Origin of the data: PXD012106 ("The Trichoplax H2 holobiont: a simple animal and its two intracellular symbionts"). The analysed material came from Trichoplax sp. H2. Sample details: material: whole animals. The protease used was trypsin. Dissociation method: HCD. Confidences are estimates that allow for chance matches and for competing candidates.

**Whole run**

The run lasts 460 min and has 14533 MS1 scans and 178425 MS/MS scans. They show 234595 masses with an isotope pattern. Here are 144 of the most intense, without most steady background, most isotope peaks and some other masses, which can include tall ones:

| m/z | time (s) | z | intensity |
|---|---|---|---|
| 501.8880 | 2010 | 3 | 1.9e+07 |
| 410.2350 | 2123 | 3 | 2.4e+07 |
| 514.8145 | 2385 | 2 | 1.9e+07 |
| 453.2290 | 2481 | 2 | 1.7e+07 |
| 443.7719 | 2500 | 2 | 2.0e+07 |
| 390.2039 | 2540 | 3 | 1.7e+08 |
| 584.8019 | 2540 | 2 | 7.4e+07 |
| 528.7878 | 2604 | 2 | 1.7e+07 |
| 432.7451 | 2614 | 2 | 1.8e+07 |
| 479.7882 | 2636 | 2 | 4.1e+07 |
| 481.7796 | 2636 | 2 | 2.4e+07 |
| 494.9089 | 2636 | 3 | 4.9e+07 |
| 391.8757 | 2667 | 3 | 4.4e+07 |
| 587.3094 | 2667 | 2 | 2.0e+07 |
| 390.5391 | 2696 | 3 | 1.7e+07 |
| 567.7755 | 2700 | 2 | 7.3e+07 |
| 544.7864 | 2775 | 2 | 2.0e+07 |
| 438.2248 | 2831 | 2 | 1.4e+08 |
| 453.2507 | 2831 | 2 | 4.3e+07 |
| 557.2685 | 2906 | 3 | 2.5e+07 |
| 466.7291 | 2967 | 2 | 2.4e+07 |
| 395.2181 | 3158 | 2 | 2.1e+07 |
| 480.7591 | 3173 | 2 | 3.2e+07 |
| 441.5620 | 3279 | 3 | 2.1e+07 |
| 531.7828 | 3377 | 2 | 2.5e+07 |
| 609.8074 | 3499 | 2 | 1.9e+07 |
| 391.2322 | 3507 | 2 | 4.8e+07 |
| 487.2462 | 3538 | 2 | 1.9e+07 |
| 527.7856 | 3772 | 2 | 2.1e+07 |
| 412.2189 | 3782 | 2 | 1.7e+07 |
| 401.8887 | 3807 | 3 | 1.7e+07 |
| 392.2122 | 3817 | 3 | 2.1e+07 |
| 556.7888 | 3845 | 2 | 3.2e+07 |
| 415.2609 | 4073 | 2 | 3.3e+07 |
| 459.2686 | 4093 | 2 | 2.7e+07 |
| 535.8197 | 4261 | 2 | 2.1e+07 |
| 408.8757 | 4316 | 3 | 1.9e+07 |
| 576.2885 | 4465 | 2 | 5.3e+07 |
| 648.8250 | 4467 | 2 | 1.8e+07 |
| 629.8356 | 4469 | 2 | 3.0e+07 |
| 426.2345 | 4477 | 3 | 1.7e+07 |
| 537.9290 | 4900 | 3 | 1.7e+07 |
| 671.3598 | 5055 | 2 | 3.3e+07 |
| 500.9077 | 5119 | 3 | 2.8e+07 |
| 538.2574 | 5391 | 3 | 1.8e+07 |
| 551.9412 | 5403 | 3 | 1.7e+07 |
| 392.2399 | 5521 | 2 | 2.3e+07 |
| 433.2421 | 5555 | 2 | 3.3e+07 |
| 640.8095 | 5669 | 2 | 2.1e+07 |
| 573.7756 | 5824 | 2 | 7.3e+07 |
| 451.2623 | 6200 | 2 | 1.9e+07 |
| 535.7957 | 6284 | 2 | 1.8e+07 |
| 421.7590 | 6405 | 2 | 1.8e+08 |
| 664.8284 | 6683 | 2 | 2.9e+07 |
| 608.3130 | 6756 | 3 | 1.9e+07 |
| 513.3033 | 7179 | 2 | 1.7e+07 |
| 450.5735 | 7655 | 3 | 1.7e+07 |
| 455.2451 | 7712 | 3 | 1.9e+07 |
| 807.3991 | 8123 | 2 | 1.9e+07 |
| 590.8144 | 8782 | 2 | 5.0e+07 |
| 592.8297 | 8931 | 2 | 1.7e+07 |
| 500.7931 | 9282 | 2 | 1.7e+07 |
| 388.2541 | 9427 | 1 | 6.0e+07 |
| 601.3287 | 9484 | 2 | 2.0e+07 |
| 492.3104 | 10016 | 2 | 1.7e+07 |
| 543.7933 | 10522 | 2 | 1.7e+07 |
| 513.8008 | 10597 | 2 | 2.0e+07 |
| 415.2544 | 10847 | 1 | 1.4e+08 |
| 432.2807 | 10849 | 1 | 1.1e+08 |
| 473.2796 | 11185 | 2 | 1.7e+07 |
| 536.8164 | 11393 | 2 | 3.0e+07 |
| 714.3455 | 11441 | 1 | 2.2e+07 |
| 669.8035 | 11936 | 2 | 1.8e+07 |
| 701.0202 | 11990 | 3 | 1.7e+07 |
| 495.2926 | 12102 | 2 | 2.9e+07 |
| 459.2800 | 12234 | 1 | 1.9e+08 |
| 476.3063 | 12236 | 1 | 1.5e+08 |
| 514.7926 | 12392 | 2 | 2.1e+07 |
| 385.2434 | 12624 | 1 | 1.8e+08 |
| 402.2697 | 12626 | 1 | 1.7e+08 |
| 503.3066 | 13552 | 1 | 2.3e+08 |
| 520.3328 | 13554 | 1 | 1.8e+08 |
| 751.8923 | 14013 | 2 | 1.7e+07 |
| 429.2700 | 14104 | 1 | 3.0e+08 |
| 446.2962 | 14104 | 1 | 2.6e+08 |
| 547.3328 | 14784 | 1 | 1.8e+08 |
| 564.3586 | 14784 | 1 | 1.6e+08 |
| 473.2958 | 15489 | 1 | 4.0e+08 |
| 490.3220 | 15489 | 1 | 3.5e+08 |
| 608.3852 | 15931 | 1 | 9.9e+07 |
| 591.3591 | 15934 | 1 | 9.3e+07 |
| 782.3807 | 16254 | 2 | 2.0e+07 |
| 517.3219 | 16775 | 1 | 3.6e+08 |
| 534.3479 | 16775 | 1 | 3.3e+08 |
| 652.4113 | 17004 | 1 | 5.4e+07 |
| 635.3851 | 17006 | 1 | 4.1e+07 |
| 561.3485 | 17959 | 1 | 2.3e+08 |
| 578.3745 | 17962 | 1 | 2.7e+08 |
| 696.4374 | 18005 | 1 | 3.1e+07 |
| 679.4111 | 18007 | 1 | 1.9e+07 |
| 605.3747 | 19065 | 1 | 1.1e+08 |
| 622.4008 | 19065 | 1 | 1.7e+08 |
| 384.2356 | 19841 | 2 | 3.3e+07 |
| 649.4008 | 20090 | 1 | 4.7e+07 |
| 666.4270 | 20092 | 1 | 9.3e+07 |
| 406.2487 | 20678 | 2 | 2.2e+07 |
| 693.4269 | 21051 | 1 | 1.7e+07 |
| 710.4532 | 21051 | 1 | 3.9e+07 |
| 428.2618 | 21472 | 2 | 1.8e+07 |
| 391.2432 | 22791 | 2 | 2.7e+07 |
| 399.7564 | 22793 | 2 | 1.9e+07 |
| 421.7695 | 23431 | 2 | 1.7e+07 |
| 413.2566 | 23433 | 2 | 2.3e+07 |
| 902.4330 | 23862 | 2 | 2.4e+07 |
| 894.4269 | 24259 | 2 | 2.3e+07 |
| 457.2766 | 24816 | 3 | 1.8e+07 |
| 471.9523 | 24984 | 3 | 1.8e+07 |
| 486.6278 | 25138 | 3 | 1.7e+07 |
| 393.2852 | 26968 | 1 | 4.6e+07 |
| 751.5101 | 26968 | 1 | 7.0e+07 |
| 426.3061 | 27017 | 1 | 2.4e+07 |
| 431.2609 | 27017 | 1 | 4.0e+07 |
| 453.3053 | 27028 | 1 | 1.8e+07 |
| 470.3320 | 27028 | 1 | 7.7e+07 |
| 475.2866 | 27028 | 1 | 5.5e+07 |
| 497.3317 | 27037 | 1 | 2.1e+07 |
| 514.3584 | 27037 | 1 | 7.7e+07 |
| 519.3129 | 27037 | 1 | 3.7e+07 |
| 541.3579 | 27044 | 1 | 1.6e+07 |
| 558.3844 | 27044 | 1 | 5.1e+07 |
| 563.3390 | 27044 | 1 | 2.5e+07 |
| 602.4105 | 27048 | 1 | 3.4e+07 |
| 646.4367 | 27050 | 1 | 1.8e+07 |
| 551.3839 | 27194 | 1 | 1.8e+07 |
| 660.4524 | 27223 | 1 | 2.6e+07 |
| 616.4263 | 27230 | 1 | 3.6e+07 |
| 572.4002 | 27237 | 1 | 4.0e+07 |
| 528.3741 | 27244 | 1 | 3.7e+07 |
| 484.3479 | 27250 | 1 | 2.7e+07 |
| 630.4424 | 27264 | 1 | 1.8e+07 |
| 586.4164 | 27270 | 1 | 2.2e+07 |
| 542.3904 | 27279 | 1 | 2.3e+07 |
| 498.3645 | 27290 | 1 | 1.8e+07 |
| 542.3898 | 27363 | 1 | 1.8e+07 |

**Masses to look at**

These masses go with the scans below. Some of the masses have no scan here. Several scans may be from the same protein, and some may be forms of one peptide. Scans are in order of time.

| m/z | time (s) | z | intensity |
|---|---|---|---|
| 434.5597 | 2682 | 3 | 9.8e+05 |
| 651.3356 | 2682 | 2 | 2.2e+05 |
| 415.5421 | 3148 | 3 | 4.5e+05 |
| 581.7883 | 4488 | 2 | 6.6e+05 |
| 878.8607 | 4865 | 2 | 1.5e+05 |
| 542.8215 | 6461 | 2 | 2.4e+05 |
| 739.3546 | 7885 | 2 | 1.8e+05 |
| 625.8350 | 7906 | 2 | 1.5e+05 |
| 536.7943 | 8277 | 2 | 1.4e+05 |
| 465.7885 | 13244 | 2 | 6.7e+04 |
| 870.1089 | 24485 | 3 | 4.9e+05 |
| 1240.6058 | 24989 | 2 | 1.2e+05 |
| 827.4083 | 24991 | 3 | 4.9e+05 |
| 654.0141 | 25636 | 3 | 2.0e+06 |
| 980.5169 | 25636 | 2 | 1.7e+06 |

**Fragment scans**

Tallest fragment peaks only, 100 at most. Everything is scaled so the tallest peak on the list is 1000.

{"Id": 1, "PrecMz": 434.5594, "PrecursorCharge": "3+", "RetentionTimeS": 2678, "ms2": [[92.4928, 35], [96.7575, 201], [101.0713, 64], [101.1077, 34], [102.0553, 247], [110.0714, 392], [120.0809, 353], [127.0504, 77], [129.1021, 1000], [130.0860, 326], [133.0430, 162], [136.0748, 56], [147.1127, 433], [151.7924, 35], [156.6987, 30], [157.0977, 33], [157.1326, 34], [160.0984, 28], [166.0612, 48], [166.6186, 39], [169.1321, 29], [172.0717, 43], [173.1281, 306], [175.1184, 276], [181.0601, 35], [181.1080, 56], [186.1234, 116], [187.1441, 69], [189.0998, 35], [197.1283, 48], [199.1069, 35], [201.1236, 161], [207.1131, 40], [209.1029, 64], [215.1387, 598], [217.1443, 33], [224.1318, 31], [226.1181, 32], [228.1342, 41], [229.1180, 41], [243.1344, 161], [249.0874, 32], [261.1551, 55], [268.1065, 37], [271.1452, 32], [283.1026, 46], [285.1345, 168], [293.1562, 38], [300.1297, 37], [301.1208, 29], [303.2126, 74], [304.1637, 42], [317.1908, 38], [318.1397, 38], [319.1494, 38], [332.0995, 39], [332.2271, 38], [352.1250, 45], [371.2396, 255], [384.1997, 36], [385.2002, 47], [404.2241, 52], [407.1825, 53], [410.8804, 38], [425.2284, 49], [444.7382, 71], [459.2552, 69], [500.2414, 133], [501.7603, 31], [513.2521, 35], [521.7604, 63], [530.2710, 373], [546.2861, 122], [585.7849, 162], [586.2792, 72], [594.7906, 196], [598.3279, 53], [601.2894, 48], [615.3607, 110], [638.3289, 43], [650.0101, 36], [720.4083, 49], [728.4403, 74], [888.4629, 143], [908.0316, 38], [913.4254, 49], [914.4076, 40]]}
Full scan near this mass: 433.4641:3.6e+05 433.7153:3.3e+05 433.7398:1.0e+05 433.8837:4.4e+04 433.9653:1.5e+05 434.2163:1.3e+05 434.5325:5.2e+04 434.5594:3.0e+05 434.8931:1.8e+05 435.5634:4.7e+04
Ions assigned: y1 at 147.1127; y2 at 261.1551; y4 at 459.2552; y5 at 615.3607; y6 at 728.4403; y7 at 888.4629; y7^2 at 444.7382; y8^2 at 501.7603; y9^2 at 530.2710; y10^2 at 594.7906; b2 at 243.1344; y1-H2O at 129.1021; y1-NH3 at 130.0860; y5-NH3 at 598.3279; y9-NH3^2 at 521.7604; y10-H2O^2 at 585.7849; y10-NH3^2 at 586.2792; a2 at 215.1387; internal GNC(cam) at 332.0995; K immonium at 101.1077; E immonium at 102.0553; C(cam) immonium at 133.0430
Assignment: IEGNC(cam)IRPTNK [near certain, 99%]

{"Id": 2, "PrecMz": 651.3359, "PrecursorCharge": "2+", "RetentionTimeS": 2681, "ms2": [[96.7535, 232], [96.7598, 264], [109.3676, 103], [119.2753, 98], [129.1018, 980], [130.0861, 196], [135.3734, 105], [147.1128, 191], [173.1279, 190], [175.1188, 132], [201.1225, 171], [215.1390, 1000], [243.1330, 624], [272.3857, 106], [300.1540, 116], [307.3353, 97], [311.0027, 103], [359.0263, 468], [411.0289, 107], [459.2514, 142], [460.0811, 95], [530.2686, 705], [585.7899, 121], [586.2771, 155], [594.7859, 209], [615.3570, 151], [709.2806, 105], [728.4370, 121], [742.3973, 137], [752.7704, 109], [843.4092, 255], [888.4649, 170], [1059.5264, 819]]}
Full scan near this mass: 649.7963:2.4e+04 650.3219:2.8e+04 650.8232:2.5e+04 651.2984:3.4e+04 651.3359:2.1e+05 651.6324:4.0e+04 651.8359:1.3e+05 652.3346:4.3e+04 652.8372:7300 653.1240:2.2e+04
Same neutral mass as scan 1, in a different charge state and at about the same time. Recurring here: that scan's b2, y1, y4, y5, y6, y7, y9^2 and y10^2.
Ions assigned: y1 at 147.1128; y4 at 459.2514; y5 at 615.3570; y6 at 728.4370; y7 at 888.4649; y9 at 1059.5264; y9^2 at 530.2686; y10^2 at 594.7859; b2 at 243.1330; b3 at 300.1540; b7 at 843.4092; y1-H2O at 129.1018; y1-NH3 at 130.0861; y10-H2O^2 at 585.7899; y10-NH3^2 at 586.2771; a2 at 215.1390
Assignment: IEGNC(cam)IRPTNK [near certain, 99%]

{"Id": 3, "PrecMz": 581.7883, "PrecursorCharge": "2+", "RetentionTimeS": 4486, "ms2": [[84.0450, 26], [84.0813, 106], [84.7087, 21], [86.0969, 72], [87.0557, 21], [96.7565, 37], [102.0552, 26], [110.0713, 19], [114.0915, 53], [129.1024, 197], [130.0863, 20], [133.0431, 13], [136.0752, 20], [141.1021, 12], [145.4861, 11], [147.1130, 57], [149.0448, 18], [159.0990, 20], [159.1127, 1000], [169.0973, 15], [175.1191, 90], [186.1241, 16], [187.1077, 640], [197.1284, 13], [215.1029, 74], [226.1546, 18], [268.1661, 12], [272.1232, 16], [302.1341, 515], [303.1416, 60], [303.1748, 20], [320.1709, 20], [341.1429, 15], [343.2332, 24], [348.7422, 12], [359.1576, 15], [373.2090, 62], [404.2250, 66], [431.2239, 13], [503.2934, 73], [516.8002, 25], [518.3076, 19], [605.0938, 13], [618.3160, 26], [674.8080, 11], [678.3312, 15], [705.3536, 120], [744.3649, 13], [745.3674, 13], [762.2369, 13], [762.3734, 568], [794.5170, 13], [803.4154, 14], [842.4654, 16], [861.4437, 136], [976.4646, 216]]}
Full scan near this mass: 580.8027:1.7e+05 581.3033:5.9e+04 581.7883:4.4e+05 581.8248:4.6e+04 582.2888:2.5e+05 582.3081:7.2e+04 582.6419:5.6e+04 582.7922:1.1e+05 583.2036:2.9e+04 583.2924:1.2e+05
Ions assigned: y1 at 175.1191; y2 at 303.1748; y3 at 404.2250; y4 at 503.2934; y5 at 618.3160; y6 at 705.3536; y7 at 762.3734; y8 at 861.4437; y8^2 at 431.2239; y9 at 976.4646; b2 at 187.1077; b3 at 302.1341; y7-H2O at 744.3649; b2-H2O at 169.0973; a2 at 159.1127; internal VD at 215.1029; internal DVG at 272.1232; internal DVGS at 359.1576; Q-NH3 immonium at 84.0450
Assignment: SVDVGSDVTQR [near certain, 99%]

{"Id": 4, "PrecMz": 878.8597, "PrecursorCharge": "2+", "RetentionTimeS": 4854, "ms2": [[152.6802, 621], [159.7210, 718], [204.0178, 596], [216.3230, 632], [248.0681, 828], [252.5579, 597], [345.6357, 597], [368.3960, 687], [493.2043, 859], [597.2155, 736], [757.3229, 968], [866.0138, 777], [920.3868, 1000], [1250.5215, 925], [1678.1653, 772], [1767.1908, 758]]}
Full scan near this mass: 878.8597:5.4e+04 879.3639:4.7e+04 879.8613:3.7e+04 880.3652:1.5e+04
Ions assigned: y4 at 493.2043; y6 at 757.3229; y7 at 920.3868; y10 at 1250.5215; b2 at 248.0681
Assignment: C(cam)STSATTQYTYDAC(cam)K [very likely, 90%]

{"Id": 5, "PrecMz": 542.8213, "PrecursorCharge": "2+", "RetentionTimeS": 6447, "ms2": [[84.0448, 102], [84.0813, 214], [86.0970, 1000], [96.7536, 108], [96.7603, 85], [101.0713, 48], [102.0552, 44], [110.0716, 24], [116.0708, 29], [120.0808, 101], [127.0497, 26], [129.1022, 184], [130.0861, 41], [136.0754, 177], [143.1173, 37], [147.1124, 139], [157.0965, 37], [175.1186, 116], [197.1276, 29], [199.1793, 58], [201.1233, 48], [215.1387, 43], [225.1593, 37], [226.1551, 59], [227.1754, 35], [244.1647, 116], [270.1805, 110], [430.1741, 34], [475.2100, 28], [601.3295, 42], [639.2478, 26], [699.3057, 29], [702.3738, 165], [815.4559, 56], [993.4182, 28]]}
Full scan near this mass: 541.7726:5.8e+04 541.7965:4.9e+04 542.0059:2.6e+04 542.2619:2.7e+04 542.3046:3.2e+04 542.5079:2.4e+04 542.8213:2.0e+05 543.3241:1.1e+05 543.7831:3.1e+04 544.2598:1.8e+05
Ions assigned: y1 at 147.1124; y2 at 244.1647; y5 at 601.3295; y6 at 702.3738; y7 at 815.4559; b2 at 157.0965; b3 at 270.1805; y1-NH3 at 130.0861; y2-H2O at 226.1551; a2 at 129.1022; internal LT-H2O at 197.1276; internal LL-CO at 199.1793; internal LT at 215.1387; internal LL at 227.1754; Q-NH3 immonium at 84.0448; K-NH3 immonium at 84.0813; L/I immonium at 86.0970; Q immonium at 101.0713
Assignment: VGLLTTQQPK [near certain, 99%]

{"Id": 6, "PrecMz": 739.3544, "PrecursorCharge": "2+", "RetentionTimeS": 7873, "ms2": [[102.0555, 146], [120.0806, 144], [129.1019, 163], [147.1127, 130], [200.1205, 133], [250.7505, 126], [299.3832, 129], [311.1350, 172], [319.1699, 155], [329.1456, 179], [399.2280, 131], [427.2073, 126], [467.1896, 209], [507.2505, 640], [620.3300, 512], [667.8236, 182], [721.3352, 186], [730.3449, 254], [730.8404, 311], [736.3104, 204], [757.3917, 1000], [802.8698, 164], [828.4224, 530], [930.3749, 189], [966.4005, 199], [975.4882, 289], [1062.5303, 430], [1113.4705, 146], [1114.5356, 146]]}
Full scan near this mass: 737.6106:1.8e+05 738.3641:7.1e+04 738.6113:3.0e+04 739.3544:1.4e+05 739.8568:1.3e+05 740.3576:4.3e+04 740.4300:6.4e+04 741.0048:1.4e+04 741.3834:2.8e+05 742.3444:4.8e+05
Ions assigned: y3 at 319.1699; y5 at 507.2505; y6 at 620.3300; y7 at 757.3917; y8 at 828.4224; y9 at 975.4882; y10 at 1062.5303; b3 at 329.1456; b3-H2O at 311.1350; precursor-H2O^2 at 730.3449; precursor-NH3^2 at 730.8404; F immonium at 120.0806
Assignment: (ac)-ATNSSFAHLSTSGR [near certain, 99%]

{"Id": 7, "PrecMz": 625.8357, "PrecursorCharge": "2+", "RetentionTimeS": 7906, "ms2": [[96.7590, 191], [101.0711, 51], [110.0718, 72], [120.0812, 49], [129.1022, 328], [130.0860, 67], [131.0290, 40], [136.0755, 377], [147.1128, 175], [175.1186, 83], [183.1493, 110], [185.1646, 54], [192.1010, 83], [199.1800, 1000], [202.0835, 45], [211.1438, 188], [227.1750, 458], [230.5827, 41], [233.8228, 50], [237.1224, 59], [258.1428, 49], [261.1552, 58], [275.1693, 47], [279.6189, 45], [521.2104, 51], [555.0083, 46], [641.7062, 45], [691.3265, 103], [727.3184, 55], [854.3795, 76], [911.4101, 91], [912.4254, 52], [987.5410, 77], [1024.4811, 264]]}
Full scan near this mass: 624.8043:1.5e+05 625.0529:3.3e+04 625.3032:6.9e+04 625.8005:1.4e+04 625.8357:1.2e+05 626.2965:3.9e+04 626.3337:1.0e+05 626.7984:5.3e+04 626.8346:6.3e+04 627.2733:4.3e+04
Ions assigned: y1 at 147.1128; y2 at 275.1693; y6 at 691.3265; y7 at 854.3795; y8 at 911.4101; y9 at 1024.4811; b2 at 227.1750; y1-H2O at 129.1022; y1-NH3 at 130.0860; y2-NH3 at 258.1428; a2 at 199.1800; Q immonium at 101.0711; Y immonium at 136.0755
Assignment: IILGYASEEQK [near certain, 99%]

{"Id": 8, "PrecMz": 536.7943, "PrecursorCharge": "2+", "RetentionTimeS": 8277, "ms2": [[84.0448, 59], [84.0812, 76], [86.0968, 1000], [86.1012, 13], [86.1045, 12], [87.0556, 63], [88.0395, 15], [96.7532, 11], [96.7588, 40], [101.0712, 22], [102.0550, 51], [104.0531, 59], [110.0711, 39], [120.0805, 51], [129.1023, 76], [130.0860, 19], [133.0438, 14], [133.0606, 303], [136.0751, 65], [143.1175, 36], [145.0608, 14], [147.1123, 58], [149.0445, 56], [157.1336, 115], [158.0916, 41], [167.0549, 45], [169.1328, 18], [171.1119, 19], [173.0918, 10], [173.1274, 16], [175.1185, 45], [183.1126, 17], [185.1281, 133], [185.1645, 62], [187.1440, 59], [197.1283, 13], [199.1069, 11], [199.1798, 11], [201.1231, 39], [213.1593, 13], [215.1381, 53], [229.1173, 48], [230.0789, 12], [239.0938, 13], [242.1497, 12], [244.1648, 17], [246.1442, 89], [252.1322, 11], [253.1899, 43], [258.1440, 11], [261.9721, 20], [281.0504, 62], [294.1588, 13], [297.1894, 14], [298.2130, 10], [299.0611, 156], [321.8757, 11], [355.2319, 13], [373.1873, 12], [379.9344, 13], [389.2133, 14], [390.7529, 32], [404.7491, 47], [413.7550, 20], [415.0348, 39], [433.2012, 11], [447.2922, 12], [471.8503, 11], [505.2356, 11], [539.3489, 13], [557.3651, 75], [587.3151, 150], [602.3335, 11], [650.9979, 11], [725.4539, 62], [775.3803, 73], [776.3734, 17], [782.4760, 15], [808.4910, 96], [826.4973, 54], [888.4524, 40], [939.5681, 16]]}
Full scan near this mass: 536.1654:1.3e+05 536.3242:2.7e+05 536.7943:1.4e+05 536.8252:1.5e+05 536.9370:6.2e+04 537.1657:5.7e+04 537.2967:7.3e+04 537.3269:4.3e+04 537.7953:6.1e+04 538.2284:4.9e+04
Ions assigned: y1 at 147.1123; y4 at 389.2133; y6 at 587.3151; y6^2 at 294.1588; y8 at 775.3803; y9 at 888.4524; b2 at 185.1281; b3 at 298.2130; b4 at 355.2319; y1-H2O at 129.1023; y1-NH3 at 130.0860; a2 at 157.1336; internal ALG at 242.1497; internal ALGM at 373.1873; Q-NH3 immonium at 84.0448; K-NH3 immonium at 84.0812; L/I immonium at 86.0968; Q immonium at 101.0712; M immonium at 104.0531
Assignment: LALGMPTGQGK [near certain, 99%]

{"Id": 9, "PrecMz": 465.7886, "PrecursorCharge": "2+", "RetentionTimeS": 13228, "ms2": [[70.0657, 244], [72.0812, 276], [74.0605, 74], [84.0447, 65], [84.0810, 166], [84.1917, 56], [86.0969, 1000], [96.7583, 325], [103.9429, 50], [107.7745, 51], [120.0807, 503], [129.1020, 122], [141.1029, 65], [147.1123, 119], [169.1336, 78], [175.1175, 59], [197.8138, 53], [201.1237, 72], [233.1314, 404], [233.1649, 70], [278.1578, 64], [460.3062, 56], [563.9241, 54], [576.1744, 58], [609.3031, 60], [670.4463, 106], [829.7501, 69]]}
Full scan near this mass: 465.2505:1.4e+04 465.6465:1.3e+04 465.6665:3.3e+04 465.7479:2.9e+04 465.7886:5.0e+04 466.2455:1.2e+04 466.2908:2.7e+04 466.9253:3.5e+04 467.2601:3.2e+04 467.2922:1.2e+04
Ions assigned: no assignments
Assignment: unknown

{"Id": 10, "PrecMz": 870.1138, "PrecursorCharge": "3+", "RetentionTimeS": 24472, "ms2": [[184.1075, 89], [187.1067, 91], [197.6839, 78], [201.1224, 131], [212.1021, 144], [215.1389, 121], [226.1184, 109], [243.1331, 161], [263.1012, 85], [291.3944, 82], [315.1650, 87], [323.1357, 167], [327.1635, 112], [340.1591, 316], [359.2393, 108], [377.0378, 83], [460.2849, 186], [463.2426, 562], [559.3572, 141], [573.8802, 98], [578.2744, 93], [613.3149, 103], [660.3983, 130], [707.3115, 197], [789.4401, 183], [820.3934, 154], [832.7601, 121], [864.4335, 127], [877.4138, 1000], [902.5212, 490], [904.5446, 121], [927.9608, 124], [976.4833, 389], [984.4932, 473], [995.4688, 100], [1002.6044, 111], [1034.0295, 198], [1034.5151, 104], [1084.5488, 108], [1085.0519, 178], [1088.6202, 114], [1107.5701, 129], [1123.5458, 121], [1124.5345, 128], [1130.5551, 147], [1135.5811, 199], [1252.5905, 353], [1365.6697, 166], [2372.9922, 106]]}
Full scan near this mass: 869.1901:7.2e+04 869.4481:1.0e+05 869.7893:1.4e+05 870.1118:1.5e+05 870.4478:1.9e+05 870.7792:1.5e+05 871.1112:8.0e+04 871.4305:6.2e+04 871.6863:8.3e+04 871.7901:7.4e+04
Ions assigned: y3 at 463.2426; y4 at 578.2744; y5 at 707.3115; y6 at 820.3934; y7 at 877.4138; y8 at 976.4833; y9 at 1123.5458; y10 at 1252.5905; y11 at 1365.6697; y16^2 at 984.4932; y17^2 at 1034.0295; y18^2 at 1084.5488; b2 at 212.1021; b3 at 340.1591; b3-NH3 at 323.1357; a2 at 184.1075; precursor-NH3^3 at 864.4335; internal TV at 201.1224; internal IE-CO at 215.1389; internal PQ at 226.1184; internal IE at 243.1331; internal FD at 263.1012; internal TVN at 315.1650; internal PQT at 327.1635; y18^2 isotope at 1085.0519
Assignment: NPQTTVNIFDLIEFVGIEDC(cam)RK [very likely, 90%]

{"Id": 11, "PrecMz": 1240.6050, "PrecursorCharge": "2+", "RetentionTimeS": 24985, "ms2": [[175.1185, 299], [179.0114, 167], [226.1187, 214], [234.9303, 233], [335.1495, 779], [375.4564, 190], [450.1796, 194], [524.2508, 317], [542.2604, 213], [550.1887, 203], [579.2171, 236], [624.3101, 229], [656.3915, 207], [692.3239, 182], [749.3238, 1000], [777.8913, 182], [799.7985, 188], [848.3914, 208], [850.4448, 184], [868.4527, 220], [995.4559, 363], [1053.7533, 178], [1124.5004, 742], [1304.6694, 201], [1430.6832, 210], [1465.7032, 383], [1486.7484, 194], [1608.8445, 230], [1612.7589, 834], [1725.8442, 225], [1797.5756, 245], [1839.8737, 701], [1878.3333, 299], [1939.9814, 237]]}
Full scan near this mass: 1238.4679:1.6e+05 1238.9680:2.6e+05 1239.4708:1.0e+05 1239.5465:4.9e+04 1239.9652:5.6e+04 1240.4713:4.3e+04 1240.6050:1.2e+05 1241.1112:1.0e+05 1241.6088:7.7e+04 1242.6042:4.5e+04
Ions assigned: y1 at 175.1185; y2 at 335.1495; y3 at 450.1796; y4 at 579.2171; y6 at 749.3238; y7 at 848.3914; y8 at 995.4559; y9 at 1124.5004; y12 at 1465.7032; y13 at 1612.7589; y14 at 1725.8442; y15 at 1839.8737; b5 at 542.2604; b8 at 868.4527; b5-H2O at 524.2508; b8-H2O at 850.4448; internal PQ at 226.1187
Assignment: NPQTTVNIFDLIEFVGIEDC(cam)R [near certain, 99%]

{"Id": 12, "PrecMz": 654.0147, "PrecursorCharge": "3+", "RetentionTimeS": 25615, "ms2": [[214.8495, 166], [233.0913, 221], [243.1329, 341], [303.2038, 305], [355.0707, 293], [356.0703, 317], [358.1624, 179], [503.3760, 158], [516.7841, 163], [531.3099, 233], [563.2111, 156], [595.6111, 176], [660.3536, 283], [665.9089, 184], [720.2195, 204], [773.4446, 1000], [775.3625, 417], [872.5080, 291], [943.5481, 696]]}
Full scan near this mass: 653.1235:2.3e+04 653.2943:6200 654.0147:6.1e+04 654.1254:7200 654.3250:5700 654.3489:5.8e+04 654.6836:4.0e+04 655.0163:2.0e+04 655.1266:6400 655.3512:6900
Ions assigned: y4 at 660.3536; y5 at 773.4446; y6 at 872.5080; y7^2 at 516.7841
Assignment: WVLVQDSVC(cam)VLLWWR with an M+1 precursor [very likely, 90%]

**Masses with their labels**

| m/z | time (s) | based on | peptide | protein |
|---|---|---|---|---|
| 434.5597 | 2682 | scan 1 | IEGNC(cam)IRPTNK | Uncharacterized protein (B3SEE2) |
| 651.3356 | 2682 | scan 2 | IEGNC(cam)IRPTNK | Uncharacterized protein (B3SEE2) |
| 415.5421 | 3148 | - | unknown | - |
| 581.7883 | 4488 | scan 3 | SVDVGSDVTQR | Uncharacterized protein (B3SEE2) |
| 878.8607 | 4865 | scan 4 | C(cam)STSATTQYTYDAC(cam)K | a variant or close relative of Uncharacterized protein (B3SEE2) |
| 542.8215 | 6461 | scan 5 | VGLLTTQQPK | Vacuolar protein sorting-associated protein 33A (B3RYY4) |
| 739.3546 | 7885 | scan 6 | (ac)-ATNSSFAHLSTSGR | Vacuolar protein sorting-associated protein 33A (B3RYY4) |
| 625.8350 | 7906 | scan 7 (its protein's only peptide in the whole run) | IILGYASEEQK | Short-chain specific acyl-CoA dehydrogenase, mitochondrial (B3RK78) (rests on one peptide) |
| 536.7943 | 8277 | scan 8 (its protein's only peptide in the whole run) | LALGMPTGQGK | PSP proline-rich domain-containing protein (B3RJS6) (rests on one peptide) |
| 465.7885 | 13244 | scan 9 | unknown | - |
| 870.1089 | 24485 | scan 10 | NPQTTVNIFDLIEFVGIEDC(cam)RK | Uncharacterized protein (B3SEE2) |
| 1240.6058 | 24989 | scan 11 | NPQTTVNIFDLIEFVGIEDC(cam)R | Uncharacterized protein (B3SEE2) |
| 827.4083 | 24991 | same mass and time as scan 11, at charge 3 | NPQTTVNIFDLIEFVGIEDC(cam)R | Uncharacterized protein (B3SEE2) |
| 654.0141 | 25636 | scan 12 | WVLVQDSVC(cam)VLLWWR with an M+1 precursor | Uncharacterized protein (B3SEE2) |
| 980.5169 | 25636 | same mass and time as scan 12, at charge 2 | WVLVQDSVC(cam)VLLWWR with an M+1 precursor | Uncharacterized protein (B3SEE2) |

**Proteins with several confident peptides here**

- Scans 1, 2, 3, 4, 10, 11 and 12: 6 peptides of Uncharacterized protein (TRIADDRAFT_62633, B3SEE2, Trichoplax adhaerens) or of its close relatives.
- Scans 5 and 6: 2 peptides of Vacuolar protein sorting-associated protein 33A (TRIADDRAFT_57259, B3RYY4, Trichoplax adhaerens). These scans cover residues 2-15 and 461-470 of its 612 residues.